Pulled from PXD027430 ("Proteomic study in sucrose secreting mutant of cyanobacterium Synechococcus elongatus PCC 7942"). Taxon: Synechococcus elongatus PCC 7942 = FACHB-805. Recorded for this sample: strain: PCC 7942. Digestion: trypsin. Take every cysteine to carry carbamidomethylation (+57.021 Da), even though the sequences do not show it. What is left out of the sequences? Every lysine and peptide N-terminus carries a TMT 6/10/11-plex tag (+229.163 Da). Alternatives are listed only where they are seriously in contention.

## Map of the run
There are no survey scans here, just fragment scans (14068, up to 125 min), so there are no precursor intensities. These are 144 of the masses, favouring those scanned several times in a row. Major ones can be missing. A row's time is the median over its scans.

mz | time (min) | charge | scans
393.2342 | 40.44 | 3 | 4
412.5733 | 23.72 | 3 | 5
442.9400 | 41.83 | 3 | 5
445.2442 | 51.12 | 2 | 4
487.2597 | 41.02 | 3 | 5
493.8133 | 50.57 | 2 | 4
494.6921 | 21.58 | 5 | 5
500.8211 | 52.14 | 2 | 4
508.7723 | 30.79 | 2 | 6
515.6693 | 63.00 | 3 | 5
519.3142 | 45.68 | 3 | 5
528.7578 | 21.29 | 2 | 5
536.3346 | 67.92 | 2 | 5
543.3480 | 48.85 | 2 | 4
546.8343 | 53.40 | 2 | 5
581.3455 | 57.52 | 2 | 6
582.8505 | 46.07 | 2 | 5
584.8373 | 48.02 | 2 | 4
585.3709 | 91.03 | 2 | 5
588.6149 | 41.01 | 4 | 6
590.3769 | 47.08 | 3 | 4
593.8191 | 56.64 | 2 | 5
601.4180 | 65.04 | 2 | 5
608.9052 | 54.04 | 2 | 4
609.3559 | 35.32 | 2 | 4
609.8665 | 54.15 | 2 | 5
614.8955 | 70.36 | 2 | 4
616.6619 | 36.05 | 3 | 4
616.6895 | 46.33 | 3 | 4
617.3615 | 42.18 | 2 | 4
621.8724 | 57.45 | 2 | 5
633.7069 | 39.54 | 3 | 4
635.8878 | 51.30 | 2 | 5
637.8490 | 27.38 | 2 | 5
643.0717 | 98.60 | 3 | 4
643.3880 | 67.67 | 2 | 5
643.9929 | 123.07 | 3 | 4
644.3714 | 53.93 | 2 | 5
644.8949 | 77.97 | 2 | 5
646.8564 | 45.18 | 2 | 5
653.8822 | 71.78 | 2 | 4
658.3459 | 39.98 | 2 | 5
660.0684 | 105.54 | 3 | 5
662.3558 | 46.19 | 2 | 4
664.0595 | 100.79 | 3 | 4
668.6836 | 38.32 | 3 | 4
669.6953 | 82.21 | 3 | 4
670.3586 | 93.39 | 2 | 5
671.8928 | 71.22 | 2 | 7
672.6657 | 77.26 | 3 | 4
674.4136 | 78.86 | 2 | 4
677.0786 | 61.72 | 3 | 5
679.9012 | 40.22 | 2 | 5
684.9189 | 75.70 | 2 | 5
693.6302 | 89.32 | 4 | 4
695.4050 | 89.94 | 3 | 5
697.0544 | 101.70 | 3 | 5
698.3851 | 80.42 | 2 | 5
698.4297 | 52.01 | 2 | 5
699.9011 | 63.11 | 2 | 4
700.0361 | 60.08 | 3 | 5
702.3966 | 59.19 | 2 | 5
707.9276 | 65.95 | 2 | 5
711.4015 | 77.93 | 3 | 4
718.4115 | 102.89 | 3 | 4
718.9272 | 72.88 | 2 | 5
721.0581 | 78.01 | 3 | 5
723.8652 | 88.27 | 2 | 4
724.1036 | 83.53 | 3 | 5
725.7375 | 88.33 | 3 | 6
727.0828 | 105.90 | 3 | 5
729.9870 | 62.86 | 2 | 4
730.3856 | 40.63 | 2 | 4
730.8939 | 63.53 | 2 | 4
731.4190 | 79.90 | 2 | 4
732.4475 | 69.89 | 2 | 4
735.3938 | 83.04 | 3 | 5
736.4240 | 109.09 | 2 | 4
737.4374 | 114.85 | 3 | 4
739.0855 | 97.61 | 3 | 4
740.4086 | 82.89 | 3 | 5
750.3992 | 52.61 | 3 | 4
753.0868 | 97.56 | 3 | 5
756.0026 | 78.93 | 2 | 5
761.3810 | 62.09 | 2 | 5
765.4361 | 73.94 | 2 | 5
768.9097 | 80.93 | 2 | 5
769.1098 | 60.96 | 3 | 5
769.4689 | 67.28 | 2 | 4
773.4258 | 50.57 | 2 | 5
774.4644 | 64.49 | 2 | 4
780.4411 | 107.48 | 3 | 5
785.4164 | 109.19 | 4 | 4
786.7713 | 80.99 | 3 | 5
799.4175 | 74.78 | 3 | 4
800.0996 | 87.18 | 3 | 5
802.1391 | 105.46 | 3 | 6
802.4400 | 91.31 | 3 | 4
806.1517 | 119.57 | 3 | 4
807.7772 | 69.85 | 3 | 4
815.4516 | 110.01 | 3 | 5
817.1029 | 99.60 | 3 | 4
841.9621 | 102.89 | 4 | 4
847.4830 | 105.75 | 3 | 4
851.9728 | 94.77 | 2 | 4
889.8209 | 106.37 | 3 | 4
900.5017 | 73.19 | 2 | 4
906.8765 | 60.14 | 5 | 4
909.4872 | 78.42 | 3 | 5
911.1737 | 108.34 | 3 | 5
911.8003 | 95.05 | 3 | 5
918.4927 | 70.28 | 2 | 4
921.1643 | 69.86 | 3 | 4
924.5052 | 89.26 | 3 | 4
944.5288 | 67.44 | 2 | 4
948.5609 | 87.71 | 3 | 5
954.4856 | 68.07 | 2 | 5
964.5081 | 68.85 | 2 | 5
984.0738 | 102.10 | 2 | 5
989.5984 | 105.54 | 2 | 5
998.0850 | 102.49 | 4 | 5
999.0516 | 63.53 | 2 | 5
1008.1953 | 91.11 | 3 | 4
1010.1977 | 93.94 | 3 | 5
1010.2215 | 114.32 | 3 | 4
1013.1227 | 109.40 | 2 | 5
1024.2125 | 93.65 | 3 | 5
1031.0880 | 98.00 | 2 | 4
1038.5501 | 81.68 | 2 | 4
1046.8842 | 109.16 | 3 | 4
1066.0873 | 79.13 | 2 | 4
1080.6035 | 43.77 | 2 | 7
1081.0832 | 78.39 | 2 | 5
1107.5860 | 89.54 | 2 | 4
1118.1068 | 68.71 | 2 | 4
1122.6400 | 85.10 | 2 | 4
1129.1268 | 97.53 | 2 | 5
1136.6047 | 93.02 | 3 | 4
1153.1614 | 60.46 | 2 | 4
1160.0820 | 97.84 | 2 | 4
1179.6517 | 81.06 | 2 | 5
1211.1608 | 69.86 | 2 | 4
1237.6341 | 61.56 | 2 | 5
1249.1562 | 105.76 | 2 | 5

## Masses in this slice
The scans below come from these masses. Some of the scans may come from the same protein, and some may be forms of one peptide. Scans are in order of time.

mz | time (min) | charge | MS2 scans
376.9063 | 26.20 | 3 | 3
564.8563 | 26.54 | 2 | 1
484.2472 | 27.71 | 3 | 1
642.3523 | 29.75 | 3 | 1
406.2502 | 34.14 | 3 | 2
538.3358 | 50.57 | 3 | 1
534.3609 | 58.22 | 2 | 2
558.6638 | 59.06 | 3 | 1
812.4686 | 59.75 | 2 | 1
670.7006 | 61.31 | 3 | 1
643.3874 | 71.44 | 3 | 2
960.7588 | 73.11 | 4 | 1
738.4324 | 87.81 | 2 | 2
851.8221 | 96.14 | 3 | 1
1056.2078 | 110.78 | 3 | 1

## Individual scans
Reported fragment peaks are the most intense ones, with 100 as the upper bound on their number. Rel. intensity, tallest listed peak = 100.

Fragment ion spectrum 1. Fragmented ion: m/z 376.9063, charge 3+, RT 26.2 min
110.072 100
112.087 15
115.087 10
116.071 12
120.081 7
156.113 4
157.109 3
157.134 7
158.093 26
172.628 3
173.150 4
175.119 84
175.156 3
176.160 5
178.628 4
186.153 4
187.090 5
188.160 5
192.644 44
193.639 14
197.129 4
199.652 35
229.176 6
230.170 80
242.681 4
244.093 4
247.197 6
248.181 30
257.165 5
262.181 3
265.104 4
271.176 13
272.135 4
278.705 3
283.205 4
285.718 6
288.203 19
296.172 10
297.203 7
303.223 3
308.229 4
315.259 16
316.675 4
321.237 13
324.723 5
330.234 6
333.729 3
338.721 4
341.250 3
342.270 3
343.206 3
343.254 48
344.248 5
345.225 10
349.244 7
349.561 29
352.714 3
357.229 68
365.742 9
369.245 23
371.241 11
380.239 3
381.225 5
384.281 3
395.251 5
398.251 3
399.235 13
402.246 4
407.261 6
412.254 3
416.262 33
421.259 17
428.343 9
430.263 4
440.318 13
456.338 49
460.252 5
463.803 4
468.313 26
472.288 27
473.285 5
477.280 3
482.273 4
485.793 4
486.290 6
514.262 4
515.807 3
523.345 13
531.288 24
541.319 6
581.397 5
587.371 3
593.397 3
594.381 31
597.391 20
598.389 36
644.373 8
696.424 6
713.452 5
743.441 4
Sequences that fit:
#1 RVLDQLR (99%)
Marked peaks: 175.12 is y1, 230.17 is intact tag, 357.23 is b4^2, 416.26 is y3, 468.31 is b2-NH3, 158.09 is y1-NH3, 531.29 is y4, 288.20 is y2, 421.26 is b5^2, 112.09 is immonium R-NH3, 193.64 is b1^2, 399.24 is y3-NH3, 271.18 is y2-NH3, 644.37 is y5, 696.42 is b4-NH3, 713.45 is b4, 581.40 is b3-NH3, 743.44 is y6, 514.26 is y4-NH3, 398.25 is y3-H2O, 412.25 is b5-H2O^2, 157.11 is y1-H2O

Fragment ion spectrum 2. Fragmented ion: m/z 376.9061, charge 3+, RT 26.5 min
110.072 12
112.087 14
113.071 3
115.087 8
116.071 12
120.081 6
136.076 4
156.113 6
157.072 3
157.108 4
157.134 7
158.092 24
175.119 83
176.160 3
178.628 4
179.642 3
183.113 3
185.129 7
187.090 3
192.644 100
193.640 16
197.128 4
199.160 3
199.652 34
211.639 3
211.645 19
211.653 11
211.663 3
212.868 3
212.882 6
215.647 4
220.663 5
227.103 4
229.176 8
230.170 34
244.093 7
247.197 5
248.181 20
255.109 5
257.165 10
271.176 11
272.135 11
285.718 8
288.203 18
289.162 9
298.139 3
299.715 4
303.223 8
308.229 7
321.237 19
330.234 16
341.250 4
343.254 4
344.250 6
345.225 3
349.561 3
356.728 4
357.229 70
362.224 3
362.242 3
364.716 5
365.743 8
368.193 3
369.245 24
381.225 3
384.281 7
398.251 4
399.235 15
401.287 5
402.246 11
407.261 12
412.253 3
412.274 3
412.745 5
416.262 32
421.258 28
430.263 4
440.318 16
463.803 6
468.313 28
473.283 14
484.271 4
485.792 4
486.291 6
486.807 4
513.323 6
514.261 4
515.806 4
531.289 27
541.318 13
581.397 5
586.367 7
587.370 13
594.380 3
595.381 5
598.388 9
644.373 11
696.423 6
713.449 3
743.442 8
The same precursor as scan 1 and at about the same time. Recurring here: that scan's b4^2, b5^2, y1, y2, y3, y4, y5 and y6.
Sequences that fit:
#1 RVLDQLR (99%)
Marked peaks: 175.12 is y1, 357.23 is b4^2, 230.17 is intact tag, 416.26 is y3, 468.31 is b2-NH3, 421.26 is b5^2, 531.29 is y4, 158.09 is y1-NH3, 288.20 is y2, 193.64 is b1^2, 399.24 is y3-NH3, 112.09 is immonium R-NH3, 271.18 is y2-NH3, 644.37 is y5, 743.44 is y6, 696.42 is b4-NH3, 581.40 is b3-NH3, 412.75 is b5-NH3^2, 299.72 is b3^2, 514.26 is y4-NH3, 398.25 is y3-H2O, 157.11 is y1-H2O, 713.45 is b4, 412.25 is b5-H2O^2

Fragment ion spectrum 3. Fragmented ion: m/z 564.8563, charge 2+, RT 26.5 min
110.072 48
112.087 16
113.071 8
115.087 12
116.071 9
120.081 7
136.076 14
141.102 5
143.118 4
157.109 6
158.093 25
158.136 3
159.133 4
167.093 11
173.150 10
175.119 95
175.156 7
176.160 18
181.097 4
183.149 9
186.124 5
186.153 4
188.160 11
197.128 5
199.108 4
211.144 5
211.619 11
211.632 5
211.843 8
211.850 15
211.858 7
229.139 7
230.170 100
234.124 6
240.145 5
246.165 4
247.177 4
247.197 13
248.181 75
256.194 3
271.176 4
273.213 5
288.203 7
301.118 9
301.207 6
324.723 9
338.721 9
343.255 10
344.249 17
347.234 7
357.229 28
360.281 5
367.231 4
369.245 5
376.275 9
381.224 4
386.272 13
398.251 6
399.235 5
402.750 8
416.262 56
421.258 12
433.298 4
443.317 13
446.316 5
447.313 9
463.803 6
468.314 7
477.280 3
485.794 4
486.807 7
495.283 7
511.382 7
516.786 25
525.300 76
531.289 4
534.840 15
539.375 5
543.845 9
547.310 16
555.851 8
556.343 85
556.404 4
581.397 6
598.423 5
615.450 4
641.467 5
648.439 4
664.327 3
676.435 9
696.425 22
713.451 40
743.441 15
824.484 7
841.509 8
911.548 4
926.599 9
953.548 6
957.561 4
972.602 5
Same neutral mass as scan 1, at another charge and at about the same time. The peaks in common include that scan's b4, b4^2, b5^2, y1, y2, y3, y4 and y6.
Sequences that fit:
#1 RVLDQLR (99%)
Marked peaks: 230.17 is intact tag, 175.12 is y1, 556.34 is p-NH3^2, 416.26 is y3, 713.45 is b4, 357.23 is b4^2, 158.09 is y1-NH3, 696.43 is b4-NH3, 112.09 is immonium R-NH3, 743.44 is y6, 386.27 is b1, 421.26 is b5^2, 841.51 is b5, 555.85 is p-H2O^2, 468.31 is b2-NH3, 288.20 is y2, 824.48 is b5-NH3, 157.11 is y1-H2O, 581.40 is b3-NH3, 398.25 is y3-H2O, 399.24 is y3-NH3, 598.42 is b3, 271.18 is y2-NH3, 531.29 is y4

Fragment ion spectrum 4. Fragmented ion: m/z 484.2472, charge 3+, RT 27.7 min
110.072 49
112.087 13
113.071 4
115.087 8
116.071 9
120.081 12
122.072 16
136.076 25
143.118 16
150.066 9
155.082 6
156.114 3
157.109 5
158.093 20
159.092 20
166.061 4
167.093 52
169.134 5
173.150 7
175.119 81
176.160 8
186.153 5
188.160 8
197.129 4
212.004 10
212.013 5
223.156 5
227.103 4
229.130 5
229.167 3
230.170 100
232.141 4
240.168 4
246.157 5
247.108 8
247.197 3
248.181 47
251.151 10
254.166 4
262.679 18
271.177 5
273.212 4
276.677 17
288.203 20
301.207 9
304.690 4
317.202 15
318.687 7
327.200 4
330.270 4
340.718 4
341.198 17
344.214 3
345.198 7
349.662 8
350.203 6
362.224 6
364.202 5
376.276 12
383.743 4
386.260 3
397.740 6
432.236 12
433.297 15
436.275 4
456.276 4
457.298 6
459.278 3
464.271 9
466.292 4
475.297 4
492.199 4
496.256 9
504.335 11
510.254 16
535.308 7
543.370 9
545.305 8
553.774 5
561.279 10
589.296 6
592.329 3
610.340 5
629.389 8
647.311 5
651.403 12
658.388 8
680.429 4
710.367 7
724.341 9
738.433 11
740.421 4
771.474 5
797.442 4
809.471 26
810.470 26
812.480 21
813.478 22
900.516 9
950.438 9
Sequences that fit:
#1 DRPEYEWAR (99%)
Marked peaks: 230.17 is intact tag, 175.12 is y1, 136.08 is immonium Y, 158.09 is y1-NH3, 159.09 is immonium W, 510.25 is b6^2, 317.20 is a1, 112.09 is immonium R-NH3, 432.24 is y3, 251.15 is b2^2, 561.28 is y4, 724.34 is y5, 950.44 is y7, 710.37 is b4-NH3, 345.20 is b1, 246.16 is y2, 553.77 is y8^2, 229.13 is y2-NH3, 364.20 is b4^2, 157.11 is y1-H2O

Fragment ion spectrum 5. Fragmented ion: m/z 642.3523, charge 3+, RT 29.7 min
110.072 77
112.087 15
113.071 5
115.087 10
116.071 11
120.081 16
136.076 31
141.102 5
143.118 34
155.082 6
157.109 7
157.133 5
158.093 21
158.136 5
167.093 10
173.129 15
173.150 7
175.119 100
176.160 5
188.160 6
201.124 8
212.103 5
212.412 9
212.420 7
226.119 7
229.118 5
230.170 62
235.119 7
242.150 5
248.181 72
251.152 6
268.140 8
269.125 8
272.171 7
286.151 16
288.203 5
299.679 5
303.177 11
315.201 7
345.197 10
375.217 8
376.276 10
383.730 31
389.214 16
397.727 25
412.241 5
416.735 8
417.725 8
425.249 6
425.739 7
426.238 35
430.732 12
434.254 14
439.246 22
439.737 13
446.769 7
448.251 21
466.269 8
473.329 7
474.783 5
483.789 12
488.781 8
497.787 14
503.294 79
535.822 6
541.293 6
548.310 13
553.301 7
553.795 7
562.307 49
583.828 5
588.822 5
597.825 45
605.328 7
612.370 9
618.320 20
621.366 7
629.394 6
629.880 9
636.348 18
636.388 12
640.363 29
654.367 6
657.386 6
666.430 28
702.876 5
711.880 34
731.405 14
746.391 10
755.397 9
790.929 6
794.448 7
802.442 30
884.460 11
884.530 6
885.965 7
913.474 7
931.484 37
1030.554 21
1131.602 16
Sequences that fit:
#1 DRGVHTVEAIDSLQR (99%)
Marked peaks: 175.12 is y1, 503.29 is y4, 110.07 is immonium H, 230.17 is intact tag, 562.31 is b8^2, 597.83 is b9^2, 931.48 is y8, 711.88 is b11^2, 802.44 is y7, 640.36 is b4-NH3, 397.73 is b5^2, 439.25 is b6-H2O^2, 1030.55 is y9, 448.25 is b6^2, 158.09 is y1-NH3, 618.32 is y5, 636.35 is p-H2O^3, 389.21 is b5-NH3^2, 1131.60 is y10, 286.15 is y2-NH3, 112.09 is immonium R-NH3, 173.13 is int TV-CO, 731.41 is y6, 497.79 is b7^2, 439.74 is b6-NH3^2, 303.18 is y2, 746.39 is b12-H2O^2, 345.20 is b1, 755.40 is b12^2, 488.78 is b7-H2O^2, 201.12 is int TV, 913.47 is y8-H2O, 794.45 is b5, 553.30 is b8-H2O^2, 553.80 is b8-NH3^2, 157.11 is y1-H2O, 541.29 is b3-NH3, 654.37 is b10^2, 629.39 is a4, 251.15 is b2^2, 790.93 is y14^2, 657.39 is b4, 702.88 is b11-H2O^2, 242.15 is b2-H2O^2, 229.12 is int VE, 588.82 is b9-H2O^2

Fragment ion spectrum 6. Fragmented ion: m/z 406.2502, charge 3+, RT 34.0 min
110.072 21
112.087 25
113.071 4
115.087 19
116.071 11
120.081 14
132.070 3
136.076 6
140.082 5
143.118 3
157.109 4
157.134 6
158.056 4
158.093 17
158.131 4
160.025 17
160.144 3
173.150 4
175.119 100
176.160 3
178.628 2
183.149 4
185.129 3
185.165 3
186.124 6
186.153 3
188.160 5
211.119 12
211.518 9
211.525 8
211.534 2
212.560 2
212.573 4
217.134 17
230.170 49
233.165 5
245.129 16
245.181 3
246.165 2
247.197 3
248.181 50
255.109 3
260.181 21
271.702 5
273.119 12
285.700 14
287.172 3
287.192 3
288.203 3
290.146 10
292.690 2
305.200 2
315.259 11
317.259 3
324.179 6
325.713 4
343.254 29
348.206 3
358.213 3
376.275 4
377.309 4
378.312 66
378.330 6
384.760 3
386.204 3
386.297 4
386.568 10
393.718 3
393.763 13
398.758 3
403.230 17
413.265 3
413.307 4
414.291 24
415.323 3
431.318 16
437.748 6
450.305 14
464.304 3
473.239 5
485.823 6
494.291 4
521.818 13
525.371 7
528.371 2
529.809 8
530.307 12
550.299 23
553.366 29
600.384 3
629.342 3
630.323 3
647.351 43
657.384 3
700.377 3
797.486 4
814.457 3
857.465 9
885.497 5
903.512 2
Sequences that fit:
#1 LARPFIDR (99%)
Marked peaks: 175.12 is y1, 230.17 is intact tag, 647.35 is y5, 343.25 is b1, 553.37 is b3-NH3, 112.09 is immonium R-NH3, 414.29 is b2, 550.30 is y4, 403.23 is y3, 158.09 is y1-NH3, 217.13 is int PF-CO, 245.13 is int PF, 285.70 is b3^2, 120.08 is immonium F, 521.82 is b7^2, 273.12 is y2-NH3, 315.26 is a1, 290.15 is y2, 857.47 is y7-NH3, 324.18 is y5^2, 437.75 is y7^2, 473.24 is int PFID, 386.30 is a2, 157.11 is y1-H2O, 325.71 is b4-NH3^2, 797.49 is b5-NH3, 464.30 is b6^2, 358.21 is int PFI, 386.20 is y3-NH3, 393.72 is y6-NH3^2, 630.32 is y5-NH3, 629.34 is y5-H2O, 398.76 is b5-H2O^2

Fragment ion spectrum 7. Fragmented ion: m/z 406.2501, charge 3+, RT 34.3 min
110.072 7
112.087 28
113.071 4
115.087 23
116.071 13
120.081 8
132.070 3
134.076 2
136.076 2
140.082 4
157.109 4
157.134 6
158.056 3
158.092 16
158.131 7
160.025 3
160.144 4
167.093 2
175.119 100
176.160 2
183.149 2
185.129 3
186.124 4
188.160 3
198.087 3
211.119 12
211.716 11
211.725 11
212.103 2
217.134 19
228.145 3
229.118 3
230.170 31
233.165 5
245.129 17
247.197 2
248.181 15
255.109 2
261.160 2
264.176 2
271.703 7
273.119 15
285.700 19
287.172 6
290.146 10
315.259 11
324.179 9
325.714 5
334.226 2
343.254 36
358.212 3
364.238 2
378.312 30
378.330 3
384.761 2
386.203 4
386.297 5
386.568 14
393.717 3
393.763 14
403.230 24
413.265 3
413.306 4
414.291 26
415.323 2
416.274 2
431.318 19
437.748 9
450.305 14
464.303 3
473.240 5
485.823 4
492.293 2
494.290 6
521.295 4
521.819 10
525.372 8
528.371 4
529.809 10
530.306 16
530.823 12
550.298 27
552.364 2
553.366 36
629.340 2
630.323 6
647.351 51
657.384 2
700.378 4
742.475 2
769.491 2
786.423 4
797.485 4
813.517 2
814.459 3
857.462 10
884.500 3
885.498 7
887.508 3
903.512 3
Same precursor as scan 6 and at about the same time. Recurring here: that scan's b7^2, y1, y2, y3, y4, y5, y5^2 and y7^2.
Sequences that fit:
#1 LARPFIDR (99%)
Marked peaks: 175.12 is y1, 647.35 is y5, 343.25 is b1, 553.37 is b3-NH3, 230.17 is intact tag, 112.09 is immonium R-NH3, 550.30 is y4, 414.29 is b2, 403.23 is y3, 217.13 is int PF-CO, 285.70 is b3^2, 245.13 is int PF, 158.09 is y1-NH3, 273.12 is y2-NH3, 315.26 is a1, 521.82 is b7^2, 857.46 is y7-NH3, 290.15 is y2, 437.75 is y7^2, 324.18 is y5^2, 120.08 is immonium F, 630.32 is y5-NH3, 325.71 is b4-NH3^2, 386.30 is a2, 473.24 is int PFID, 233.17 is int FI-CO, 386.20 is y3-NH3, 157.11 is y1-H2O, 797.49 is b5-NH3, 786.42 is y6-NH3, 358.21 is int PFI, 464.30 is b6^2, 393.72 is y6-NH3^2, 229.12 is int ID, 228.15 is int AR, 334.23 is b4^2, 261.16 is int FI, 629.34 is y5-H2O

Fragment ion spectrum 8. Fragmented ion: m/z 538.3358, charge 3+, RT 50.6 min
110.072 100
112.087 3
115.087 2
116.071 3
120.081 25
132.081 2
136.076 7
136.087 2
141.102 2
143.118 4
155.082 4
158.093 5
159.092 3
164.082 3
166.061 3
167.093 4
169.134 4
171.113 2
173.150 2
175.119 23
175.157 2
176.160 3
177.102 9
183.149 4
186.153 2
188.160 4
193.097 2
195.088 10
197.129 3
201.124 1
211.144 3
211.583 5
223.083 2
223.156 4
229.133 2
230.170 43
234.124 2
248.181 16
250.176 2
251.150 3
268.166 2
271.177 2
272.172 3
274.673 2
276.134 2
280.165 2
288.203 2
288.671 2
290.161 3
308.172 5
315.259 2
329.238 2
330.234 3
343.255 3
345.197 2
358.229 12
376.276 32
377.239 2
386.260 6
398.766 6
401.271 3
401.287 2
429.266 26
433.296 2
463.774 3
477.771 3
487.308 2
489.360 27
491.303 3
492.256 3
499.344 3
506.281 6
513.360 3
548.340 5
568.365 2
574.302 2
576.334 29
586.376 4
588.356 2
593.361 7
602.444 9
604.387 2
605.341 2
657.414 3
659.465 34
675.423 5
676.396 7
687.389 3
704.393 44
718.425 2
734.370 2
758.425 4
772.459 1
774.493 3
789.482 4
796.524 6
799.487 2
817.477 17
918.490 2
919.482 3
Sequences that fit:
#1 QAFQLHGILK (99%)
Marked peaks: 110.07 is immonium H, 704.39 is b4, 230.17 is intact tag, 659.47 is y4, 376.28 is y1, 576.33 is b3, 489.36 is y2, 429.27 is b2, 120.08 is immonium F, 817.48 is b5, 358.23 is b1, 195.09 is int HG, 602.44 is y3, 676.40 is a4, 796.52 is y5, 506.28 is b7^2, 398.77 is y5^2, 548.34 is a3, 308.17 is int LHG, 789.48 is a5, 167.09 is int HG-CO, 223.16 is int LH-CO, 143.12 is int GI-CO, 251.15 is int LH, 477.77 is b6^2, 330.23 is y4^2, 401.27 is a2, 171.11 is int GI, 276.13 is int FQ

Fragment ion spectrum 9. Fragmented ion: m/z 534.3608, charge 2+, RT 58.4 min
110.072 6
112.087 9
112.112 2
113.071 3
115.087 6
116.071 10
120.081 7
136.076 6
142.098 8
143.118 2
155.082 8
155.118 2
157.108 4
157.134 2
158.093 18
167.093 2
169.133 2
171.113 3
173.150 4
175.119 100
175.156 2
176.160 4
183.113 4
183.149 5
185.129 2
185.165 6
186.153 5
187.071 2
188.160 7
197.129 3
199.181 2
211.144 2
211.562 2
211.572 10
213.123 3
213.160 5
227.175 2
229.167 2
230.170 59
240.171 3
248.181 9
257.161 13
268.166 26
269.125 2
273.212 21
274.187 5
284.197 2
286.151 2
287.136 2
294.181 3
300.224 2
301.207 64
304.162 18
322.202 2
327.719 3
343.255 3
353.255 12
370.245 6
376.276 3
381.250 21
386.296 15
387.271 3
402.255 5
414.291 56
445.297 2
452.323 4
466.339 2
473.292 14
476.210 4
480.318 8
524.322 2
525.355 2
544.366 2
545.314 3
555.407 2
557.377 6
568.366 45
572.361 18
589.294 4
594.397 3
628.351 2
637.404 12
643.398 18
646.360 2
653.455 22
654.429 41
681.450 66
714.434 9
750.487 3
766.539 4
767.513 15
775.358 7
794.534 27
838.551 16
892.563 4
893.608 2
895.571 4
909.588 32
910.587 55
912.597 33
Sequences that fit:
#1 ALPGLLVR (99%)
Marked peaks: 175.12 is y1, 681.45 is b5, 301.21 is b1, 230.17 is intact tag, 414.29 is b2, 568.37 is b4, 654.43 is y6, 794.53 is b6, 268.17 is int LPG, 653.46 is a5, 381.25 is int LPGL, 273.21 is a1, 158.09 is y1-NH3, 386.30 is a2, 767.51 is y7, 257.16 is y2-NH3, 637.40 is y6-NH3, 112.09 is immonium R-NH3, 155.08 is int PG, 480.32 is int PGLLV, 185.17 is int LV-CO, 370.25 is y3-NH3, 557.38 is y5, 274.19 is y2, 213.16 is int LV, 183.15 is int LP-CO, 766.54 is a6, 157.11 is y1-H2O, 327.72 is y6^2, 750.49 is y7-NH3, 171.11 is int GL, 387.27 is y3, 893.61 is b7, 143.12 is int GL-CO, 227.18 is int LL, 525.36 is p-H2O^2, 211.14 is int LP, 199.18 is int LL-CO, 284.20 is int GLL
Probably mixed in: TAAVAALGELGDER, charge 3, m/z 534.63; its peaks: 304.16 is y2, 402.26 is b2, 473.29 is b3, 476.21 is y4, 572.36 is b4, 589.29 is y5, 643.40 is b5, 714.43 is b6, 775.36 is y7

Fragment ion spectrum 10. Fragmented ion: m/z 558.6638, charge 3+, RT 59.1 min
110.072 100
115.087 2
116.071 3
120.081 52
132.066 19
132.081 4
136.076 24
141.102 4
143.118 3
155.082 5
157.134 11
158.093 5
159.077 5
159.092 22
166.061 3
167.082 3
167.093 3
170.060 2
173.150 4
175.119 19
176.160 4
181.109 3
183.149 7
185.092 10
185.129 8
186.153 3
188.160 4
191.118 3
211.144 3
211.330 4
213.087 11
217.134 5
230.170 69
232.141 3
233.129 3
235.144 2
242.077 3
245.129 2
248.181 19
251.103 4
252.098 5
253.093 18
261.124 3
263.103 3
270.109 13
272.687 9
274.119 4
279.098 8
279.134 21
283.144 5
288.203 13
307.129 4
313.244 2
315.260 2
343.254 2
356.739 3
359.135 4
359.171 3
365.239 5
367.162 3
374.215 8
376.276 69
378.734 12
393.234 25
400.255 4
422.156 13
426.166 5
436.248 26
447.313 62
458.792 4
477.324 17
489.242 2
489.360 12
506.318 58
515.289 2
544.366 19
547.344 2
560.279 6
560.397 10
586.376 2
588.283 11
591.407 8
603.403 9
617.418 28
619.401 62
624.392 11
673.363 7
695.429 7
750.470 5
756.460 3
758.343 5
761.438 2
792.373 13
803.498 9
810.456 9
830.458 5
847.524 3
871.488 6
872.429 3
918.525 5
Sequences that fit:
#1 YLIHDWGIAK (99%)
Marked peaks: 110.07 is immonium H, 230.17 is intact tag, 376.28 is y1, 447.31 is y2, 619.40 is b3, 506.32 is b2, 617.42 is y4, 436.25 is b5^2, 393.23 is b1, 136.08 is immonium Y, 159.09 is immonium W, 253.09 is int HD, 378.73 is b4^2, 157.13 is int IA-CO, 560.40 is y3, 803.50 is y5, 591.41 is a3, 185.13 is int IA, 871.49 is b5, 365.24 is a1, 918.53 is y6, 359.14 is int DWG, 756.46 is b4

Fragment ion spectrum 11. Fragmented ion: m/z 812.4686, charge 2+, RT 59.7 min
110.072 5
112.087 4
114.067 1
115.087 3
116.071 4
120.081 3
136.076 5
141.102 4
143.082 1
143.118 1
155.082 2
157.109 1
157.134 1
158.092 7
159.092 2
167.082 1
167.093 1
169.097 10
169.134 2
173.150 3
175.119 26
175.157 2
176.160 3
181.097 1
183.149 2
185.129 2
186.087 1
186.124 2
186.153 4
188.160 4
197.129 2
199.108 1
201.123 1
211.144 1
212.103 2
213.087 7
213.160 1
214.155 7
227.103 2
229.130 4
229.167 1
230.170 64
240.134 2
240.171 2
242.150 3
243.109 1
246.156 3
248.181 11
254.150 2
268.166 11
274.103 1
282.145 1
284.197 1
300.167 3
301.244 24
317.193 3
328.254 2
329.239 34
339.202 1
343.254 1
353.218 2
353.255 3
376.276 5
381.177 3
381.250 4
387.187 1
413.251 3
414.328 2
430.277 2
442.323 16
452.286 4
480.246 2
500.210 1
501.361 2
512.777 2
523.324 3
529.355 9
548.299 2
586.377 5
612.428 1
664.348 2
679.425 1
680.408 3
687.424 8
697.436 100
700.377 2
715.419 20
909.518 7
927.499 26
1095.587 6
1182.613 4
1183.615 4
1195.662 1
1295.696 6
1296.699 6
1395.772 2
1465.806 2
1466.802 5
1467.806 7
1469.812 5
Sequences that fit:
#1 VLSGEPDPAVLAAR (99%)
Marked peaks: 697.44 is y7, 230.17 is intact tag, 329.24 is b1, 175.12 is y1, 927.50 is b7, 301.24 is a1, 715.42 is b5, 442.32 is b2, 268.17 is int PAV, 169.10 is int PA, 529.36 is b3, 687.42 is a5, 158.09 is y1-NH3, 213.09 is int PD, 909.52 is y9, 1296.70 is y13 13C, 1095.59 is b9, 1295.70 is y13, 586.38 is b4, 452.29 is int PAVLA, 229.13 is y2-NH3, 1183.62 is y12 13C, 141.10 is int PA-CO, 381.25 is int PAVL, 1182.61 is y12, 112.09 is immonium R-NH3, 381.18 is int PDPA, 680.41 is y7-NH3, 115.09 is int AA-CO, 317.19 is y3, 246.16 is y2, 300.17 is y3-NH3, 523.32 is int PAVLAA, 413.25 is y4-NH3, 414.33 is a2, 227.10 is int EP, 430.28 is y4, 480.25 is int PDPAV, 185.13 is int LA, 548.30 is y11^2, 501.36 is a3, 143.08 is int AA, 157.11 is y1-H2O, 213.16 is int VL, 274.10 is int SGE, 284.20 is int AVL, 199.11 is int EP-CO, 157.13 is int LA-CO, 201.12 is int LS, 387.19 is int LSGE

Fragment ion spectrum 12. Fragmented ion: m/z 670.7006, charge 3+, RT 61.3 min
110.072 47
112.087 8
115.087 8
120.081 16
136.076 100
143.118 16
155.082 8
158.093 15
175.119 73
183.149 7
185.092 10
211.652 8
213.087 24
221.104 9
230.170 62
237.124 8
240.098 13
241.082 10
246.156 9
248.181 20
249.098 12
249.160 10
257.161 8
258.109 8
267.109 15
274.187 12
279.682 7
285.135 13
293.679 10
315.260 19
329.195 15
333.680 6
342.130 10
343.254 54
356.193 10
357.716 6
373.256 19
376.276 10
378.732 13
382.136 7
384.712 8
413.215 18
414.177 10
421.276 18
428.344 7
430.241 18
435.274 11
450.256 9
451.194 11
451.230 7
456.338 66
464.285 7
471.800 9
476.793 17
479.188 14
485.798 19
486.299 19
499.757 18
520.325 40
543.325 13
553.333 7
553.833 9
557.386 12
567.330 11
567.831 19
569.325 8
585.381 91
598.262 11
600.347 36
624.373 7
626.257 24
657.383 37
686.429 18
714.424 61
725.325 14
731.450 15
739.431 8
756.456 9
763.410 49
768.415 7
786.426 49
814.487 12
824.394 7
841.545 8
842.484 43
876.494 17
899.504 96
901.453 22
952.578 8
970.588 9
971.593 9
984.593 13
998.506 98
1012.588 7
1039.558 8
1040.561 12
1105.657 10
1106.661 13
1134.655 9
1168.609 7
Sequences that fit:
#1 LLEEQGLPDEHFVVR (99%)
Marked peaks: 998.51 is y8, 899.50 is b6, 585.38 is b3, 175.12 is y1, 456.34 is b2, 230.17 is intact tag, 714.42 is b4, 343.25 is b1, 786.43 is y6, 110.07 is immonium H, 842.48 is b5, 520.33 is y4, 657.38 is y5, 213.09 is int PD, 626.26 is int PDEHF, 901.45 is y7, 373.26 is y3, 315.26 is a1, 686.43 is a4, 499.76 is y8^2, 120.08 is immonium F, 158.09 is y1-NH3, 267.11 is int EH, 329.20 is y5^2, 725.33 is int PDEHFV, 479.19 is int PDEH, 285.14 is int HF, 240.10 is int EQ-H2O, 984.59 is a7, 249.10 is int EH-H2O, 274.19 is y2, 814.49 is a5, 557.39 is a3, 342.13 is int PDE, 185.09 is int PD-CO, 414.18 is int EHF, 112.09 is immonium R-NH3, 384.71 is y6-H2O^2, 258.11 is int EQ, 257.16 is y2-NH3, 1012.59 is b7, 428.34 is a2, 768.42 is y6-H2O, 1168.61 is y10, 451.23 is y7^2, 382.14 is int DEH
Probably mixed in: RAEIGLTYIYGIGPTR, charge 3, m/z 670.38; its peaks: 430.24 is y4, 543.33 is y5, 600.35 is y6, 756.46 is b5, 763.41 is y7, 876.49 is y8, 970.59 is b7, 1039.56 is y9

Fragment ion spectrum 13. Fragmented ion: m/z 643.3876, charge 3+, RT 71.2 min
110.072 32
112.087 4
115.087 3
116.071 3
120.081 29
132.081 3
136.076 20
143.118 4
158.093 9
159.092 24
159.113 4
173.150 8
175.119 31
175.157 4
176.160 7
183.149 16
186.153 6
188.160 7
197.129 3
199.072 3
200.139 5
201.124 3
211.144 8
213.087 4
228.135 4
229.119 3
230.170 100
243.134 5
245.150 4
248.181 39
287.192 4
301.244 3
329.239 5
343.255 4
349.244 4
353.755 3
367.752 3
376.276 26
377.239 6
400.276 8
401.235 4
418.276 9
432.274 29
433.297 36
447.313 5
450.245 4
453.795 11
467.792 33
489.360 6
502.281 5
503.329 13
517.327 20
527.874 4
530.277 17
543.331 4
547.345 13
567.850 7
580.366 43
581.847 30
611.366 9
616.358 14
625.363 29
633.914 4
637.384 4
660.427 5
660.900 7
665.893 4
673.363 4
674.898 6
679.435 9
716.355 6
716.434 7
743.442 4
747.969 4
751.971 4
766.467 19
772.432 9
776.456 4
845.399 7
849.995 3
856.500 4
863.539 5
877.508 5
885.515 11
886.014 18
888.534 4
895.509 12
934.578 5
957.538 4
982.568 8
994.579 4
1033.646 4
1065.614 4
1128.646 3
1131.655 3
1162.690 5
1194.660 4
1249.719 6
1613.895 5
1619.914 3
Sequences that fit:
#1 FKEAVESVFGK (99%)
Marked peaks: 230.17 is intact tag, 580.37 is y3, 433.30 is y2, 467.79 is b4^2, 581.85 is b6^2, 625.36 is b7^2, 120.08 is immonium F, 432.27 is b3^2, 376.28 is y1, 517.33 is b5^2, 766.47 is y5, 616.36 is b7-H2O^2, 895.51 is y6, 679.44 is y4, 674.90 is b8^2, 1249.72 is b7, 377.24 is b1, 934.58 is b4, 1162.69 is b6, 863.54 is b3, 1033.65 is b5, 994.58 is y7, 776.46 is y10^2, 665.89 is b8-H2O^2, 349.24 is a1, 1194.66 is y9, 1065.61 is y8, 637.38 is p-H2O^3, 367.75 is b2^2

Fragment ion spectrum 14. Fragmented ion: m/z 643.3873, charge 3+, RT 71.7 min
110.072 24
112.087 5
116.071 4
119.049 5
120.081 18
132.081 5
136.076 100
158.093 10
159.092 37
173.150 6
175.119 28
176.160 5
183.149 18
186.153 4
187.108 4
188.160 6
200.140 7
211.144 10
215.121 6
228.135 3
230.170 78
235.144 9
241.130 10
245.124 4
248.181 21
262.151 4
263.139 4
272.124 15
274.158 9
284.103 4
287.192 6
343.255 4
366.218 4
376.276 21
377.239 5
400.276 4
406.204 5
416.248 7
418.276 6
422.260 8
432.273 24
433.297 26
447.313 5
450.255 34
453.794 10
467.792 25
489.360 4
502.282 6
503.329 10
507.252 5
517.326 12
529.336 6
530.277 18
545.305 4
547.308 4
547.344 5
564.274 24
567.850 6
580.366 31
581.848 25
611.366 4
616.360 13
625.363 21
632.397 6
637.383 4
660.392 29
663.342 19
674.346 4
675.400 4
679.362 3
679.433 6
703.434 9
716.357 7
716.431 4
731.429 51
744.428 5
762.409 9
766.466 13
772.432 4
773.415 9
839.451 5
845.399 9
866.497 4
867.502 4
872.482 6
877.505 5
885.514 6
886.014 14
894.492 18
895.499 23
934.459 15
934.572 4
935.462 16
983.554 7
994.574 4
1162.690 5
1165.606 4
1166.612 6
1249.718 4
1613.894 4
Same precursor as scan 13 and at about the same time. Shared peaks include that scan's b7, b7^2, y1, y2, y3, y4, y5 and y7.
Sequences that fit:
#1 FKEAVESVFGK (99%)
Marked peaks: 230.17 is intact tag, 580.37 is y3, 433.30 is y2, 581.85 is b6^2, 467.79 is b4^2, 432.27 is b3^2, 625.36 is b7^2, 376.28 is y1, 120.08 is immonium F, 616.36 is b7-H2O^2, 766.47 is y5, 517.33 is b5^2, 679.43 is y4, 1162.69 is b6, 877.51 is y6-H2O, 377.24 is b1, 934.57 is b4, 994.57 is y7, 637.38 is p-H2O^3, 1249.72 is b7
Probably mixed in: GYPLAYVGDVVGTGSSR, charge 3, m/z 643.01; its peaks: 175.12 is y1, 262.15 is y2, 406.20 is y4, 450.26 is b2, 507.25 is y5, 547.31 is b3, 564.27 is y6, 660.39 is b4, 663.34 is y7, 731.43 is b5, 762.41 is y8, 894.49 is b6, 934.46 is y10, 1165.61 is b9

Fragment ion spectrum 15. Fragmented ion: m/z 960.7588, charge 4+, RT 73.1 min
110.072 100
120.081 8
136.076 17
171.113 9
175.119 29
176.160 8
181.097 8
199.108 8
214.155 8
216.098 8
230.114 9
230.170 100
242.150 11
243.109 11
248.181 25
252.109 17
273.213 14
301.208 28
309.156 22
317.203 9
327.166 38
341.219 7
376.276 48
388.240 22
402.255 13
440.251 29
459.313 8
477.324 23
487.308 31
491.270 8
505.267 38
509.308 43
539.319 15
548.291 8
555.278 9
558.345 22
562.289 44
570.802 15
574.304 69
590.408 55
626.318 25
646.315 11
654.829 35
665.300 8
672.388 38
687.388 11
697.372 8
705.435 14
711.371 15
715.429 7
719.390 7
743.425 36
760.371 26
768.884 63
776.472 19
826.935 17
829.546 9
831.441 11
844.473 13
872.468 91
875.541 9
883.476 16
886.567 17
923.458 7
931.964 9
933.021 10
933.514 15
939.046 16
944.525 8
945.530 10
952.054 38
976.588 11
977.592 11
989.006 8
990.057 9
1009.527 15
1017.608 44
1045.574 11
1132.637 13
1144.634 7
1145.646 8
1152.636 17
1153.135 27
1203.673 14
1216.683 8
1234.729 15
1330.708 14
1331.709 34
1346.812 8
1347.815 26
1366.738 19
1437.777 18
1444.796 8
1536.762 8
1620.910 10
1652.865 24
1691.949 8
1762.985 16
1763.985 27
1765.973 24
Sequences that fit:
#1 SAVANAEHNQGLDPTQLVISQAYADMGPSLKR (99%)
Marked peaks: 230.17 is intact tag, 110.07 is immonium H, 872.47 is b7, 768.88 is b13^2, 562.29 is b9^2, 1017.61 is y7, 509.31 is y7^2, 505.27 is b8^2, 327.17 is int PTQ, 672.39 is b5, 743.43 is b6, 654.83 is b11^2, 487.31 is b3, 175.12 is y1, 440.25 is int PTQL, 1153.14 is y19^2 13C, 760.37 is b13-NH3^2, 626.32 is b10^2, 1652.87 is y13, 388.24 is b2, 309.16 is int PTQ-H2O, 558.35 is b4, 1366.74 is y10, 1437.78 is y11, 252.11 is int HN, 136.08 is immonium Y, 1152.64 is y19^2, 886.57 is y6, 826.94 is y13^2, 883.48 is y14^2, 1009.53 is b8, 933.51 is y15^2 13C, 539.32 is int PTQLV, 711.37 is b12^2, 1203.67 is y9, 1132.64 is y8, 844.47 is a7, 646.32 is b11-NH3^2, 243.11 is int NQ, 242.15 is int QL, 933.02 is y15^2, 317.20 is b1, 829.55 is y5, 931.96 is b16^2, 171.11 is int AV, 230.11 is int TQ, 181.10 is int PT-H2O, 1536.76 is b13, 459.31 is a3, 216.10 is int SQ, 214.16 is int QL-CO, 199.11 is int PT, 341.22 is int QLV, 923.46 is b16-NH3^2, 715.43 is a6, 719.39 is y11^2
Probably mixed in: ATGDLGSLTVADLTK, charge 2, m/z 960.56; its peaks: 376.28 is y1, 402.26 is b2, 477.32 is y2, 574.30 is b4, 590.41 is y3, 687.39 is b5, 705.44 is y4, 776.47 is y5, 831.44 is b7, 875.54 is y6, 944.53 is b8, 976.59 is y7, 1045.57 is b9, 1330.71 is b12, 1346.81 is y11

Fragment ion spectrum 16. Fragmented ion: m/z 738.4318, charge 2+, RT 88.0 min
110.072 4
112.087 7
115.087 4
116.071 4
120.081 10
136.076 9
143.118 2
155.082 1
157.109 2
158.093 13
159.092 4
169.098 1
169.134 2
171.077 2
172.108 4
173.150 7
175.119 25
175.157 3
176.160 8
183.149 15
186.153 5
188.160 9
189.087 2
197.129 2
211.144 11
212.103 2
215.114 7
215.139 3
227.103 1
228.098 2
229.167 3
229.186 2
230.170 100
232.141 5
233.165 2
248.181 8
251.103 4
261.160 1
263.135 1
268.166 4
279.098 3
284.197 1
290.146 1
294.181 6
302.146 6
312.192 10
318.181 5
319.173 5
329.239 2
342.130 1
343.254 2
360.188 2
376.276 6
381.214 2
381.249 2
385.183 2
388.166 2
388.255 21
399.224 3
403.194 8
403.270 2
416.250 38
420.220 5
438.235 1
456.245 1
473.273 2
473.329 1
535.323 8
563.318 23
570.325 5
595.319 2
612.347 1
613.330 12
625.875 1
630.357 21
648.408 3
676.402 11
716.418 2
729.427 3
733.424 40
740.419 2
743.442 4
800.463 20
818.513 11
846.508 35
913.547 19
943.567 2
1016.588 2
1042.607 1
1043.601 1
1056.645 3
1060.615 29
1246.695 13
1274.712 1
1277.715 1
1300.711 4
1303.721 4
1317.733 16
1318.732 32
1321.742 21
Sequences that fit:
#1 WFLGLPITSGR (99%)
Marked peaks: 230.17 is intact tag, 733.42 is b4, 416.25 is b1, 846.51 is b5, 1060.62 is y10, 175.12 is y1, 563.32 is b2, 630.36 is y6, 388.26 is a1, 800.46 is y8, 913.55 is y9, 183.15 is int LP-CO, 158.09 is y1-NH3, 613.33 is y6-NH3, 211.14 is int LP, 676.40 is b3, 818.51 is a5, 120.08 is immonium F, 312.19 is int PIT, 535.32 is a2, 403.19 is y4-NH3, 112.09 is immonium R-NH3, 215.11 is y2-NH3, 294.18 is int PIT-H2O, 302.15 is y3-NH3, 420.22 is y4, 318.18 is int FLG, 319.17 is y3, 232.14 is y2, 159.09 is immonium W, 268.17 is int GLP, 743.44 is y7, 648.41 is a3, 1056.65 is b7, 729.43 is p-H2O^2, 215.14 is int IT, 399.22 is int PITS, 197.13 is int IT-H2O, 189.09 is int TS, 157.11 is y1-H2O, 171.08 is int TS-H2O, 381.25 is int LGLP, 233.17 is int FL-CO, 943.57 is b6, 1043.60 is y10-H2O 13C, 456.25 is int PITSG, 261.16 is int FL, 612.35 is y6-H2O, 284.20 is int LGL, 1042.61 is y10-H2O

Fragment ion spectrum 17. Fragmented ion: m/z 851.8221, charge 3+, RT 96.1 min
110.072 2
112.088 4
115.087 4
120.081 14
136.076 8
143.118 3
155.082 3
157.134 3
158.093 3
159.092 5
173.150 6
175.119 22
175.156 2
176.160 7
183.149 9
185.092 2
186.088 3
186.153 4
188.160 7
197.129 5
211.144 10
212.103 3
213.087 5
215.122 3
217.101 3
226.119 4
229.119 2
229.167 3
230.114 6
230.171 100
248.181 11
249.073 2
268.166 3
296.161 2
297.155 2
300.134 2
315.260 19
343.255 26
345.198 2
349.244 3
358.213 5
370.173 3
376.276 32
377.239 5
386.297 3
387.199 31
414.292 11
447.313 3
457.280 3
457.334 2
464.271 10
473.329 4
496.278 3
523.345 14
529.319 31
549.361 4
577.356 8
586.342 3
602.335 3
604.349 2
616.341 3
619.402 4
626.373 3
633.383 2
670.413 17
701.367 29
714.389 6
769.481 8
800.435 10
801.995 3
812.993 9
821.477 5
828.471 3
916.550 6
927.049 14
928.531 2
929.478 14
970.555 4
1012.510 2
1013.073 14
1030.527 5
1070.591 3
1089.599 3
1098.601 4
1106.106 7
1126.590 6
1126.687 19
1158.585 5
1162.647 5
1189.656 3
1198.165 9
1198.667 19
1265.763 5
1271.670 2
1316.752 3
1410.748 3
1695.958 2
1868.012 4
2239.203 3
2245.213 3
Sequences that fit:
#1 LADGDVETQLRPLFVFFK (99%)
Marked peaks: 230.17 is intact tag, 376.28 is y1, 529.32 is b3, 701.37 is b5, 343.26 is b1, 315.26 is a1, 1126.69 is y7, 670.41 is y3, 523.35 is y2, 120.08 is immonium F, 1013.07 is y15^2, 927.05 is y13^2, 929.48 is b7, 414.29 is b2, 800.44 is b6, 211.14 is int PL, 183.15 is int PL-CO, 812.99 is y11^2, 769.48 is y4, 1106.11 is y17^2, 230.11 is int TQ, 714.39 is b11^2, 916.55 is y5, 358.21 is int PLF, 1030.53 is b8, 1265.76 is y8-NH3, 1158.59 is b9, 112.09 is immonium R-NH3, 457.28 is int PLFV, 1070.59 is y16^2, 386.30 is a2, 212.10 is int TQ-H2O, 1410.75 is b11-NH3, 1089.60 is b17^2, 586.34 is b4, 229.12 is int VE, 633.38 is y8-NH3^2, 604.35 is int PLFVF, 1012.51 is b8-H2O, 1271.67 is b10
Probably mixed in: FSLPFPLVADPDR, charge 2, m/z 851.97; its peaks: 175.12 is y1, 387.20 is y3, 464.27 is b2, 577.36 is b3, 821.48 is b5, 1126.59 is y10, 1316.75 is b10

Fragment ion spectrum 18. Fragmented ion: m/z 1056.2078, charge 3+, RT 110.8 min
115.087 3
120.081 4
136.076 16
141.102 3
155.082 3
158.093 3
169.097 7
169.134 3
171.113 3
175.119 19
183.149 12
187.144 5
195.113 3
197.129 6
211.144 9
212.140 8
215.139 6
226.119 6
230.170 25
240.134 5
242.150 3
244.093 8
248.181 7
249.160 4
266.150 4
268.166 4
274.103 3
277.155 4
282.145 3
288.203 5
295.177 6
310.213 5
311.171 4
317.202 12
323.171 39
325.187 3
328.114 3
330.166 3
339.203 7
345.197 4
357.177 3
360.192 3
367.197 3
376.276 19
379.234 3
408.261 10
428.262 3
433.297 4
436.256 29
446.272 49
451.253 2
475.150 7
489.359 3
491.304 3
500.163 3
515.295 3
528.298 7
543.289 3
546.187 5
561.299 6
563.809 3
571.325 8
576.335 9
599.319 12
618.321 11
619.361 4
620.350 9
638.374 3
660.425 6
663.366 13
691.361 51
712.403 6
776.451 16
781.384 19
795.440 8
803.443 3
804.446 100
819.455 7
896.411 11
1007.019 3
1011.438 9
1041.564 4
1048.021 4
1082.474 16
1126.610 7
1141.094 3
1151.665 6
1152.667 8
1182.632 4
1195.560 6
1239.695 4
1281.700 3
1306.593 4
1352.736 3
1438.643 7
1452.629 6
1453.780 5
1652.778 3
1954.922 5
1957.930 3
Sequences that fit:
#1 SPGGYIPPQLYLTLDQLADDYGNGTLR (90%)
Marked peaks: 804.45 is b6, 691.36 is b5, 446.27 is y4, 323.17 is int PPQ, 436.26 is int IPPQ, 230.17 is intact tag, 175.12 is y1, 136.08 is immonium Y, 776.45 is a6, 663.37 is a5, 317.20 is b1, 599.32 is int PPQLY, 1126.61 is b9, 528.30 is b4, 339.20 is int PQL, 712.40 is int PPQLYL, 288.20 is y2, 1239.70 is b10, 428.26 is y4-H2O, 357.18 is int LDQ, 330.17 is int TLD, 543.29 is y5-NH3, 158.09 is y1-NH3

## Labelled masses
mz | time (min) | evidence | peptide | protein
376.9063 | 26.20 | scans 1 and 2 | RVLDQLR | rplV
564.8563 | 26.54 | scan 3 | RVLDQLR | rplV
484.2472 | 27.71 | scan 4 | DRPEYEWAR | sir
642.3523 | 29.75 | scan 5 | DRGVHTVEAIDSLQR | sir
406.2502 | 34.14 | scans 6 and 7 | LARPFIDR | sir
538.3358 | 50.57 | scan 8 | QAFQLHGILK | sir
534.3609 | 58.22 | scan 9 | ALPGLLVR | sir
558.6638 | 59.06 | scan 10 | YLIHDWGIAK | sir
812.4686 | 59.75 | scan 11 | VLSGEPDPAVLAAR | sir
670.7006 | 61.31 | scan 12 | LLEEQGLPDEHFVVR | sir
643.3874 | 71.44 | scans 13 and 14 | FKEAVESVFGK | sir
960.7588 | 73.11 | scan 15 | SAVANAEHNQGLDPTQLVISQAYADMGPSLKR | rplV
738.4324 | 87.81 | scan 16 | WFLGLPITSGR | sir
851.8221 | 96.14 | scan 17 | LADGDVETQLRPLFVFFK | sir
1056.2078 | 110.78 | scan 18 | SPGGYIPPQLYLTLDQLADDYGNGTLR | sir

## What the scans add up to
- Scans 1, 2, 3 and 15: 2 peptides of Large ribosomal subunit protein uL22 (rplV, Q31L12). These scans cover residues 25-31 and 59-90 of its 117 residues.
- Scans 4, 5, 6, 7, 8, 9, 10, 11, 12, 13, 14, 16, 17 and 18: 12 peptides of Sulfite reductase [ferredoxin] (sir, P30008). These scans cover residues 76-102, 107-116, 153-161, 188-201, 319-339, 366-376, 427-441, 462-469, 473-487 and 526-551 of its 624 residues.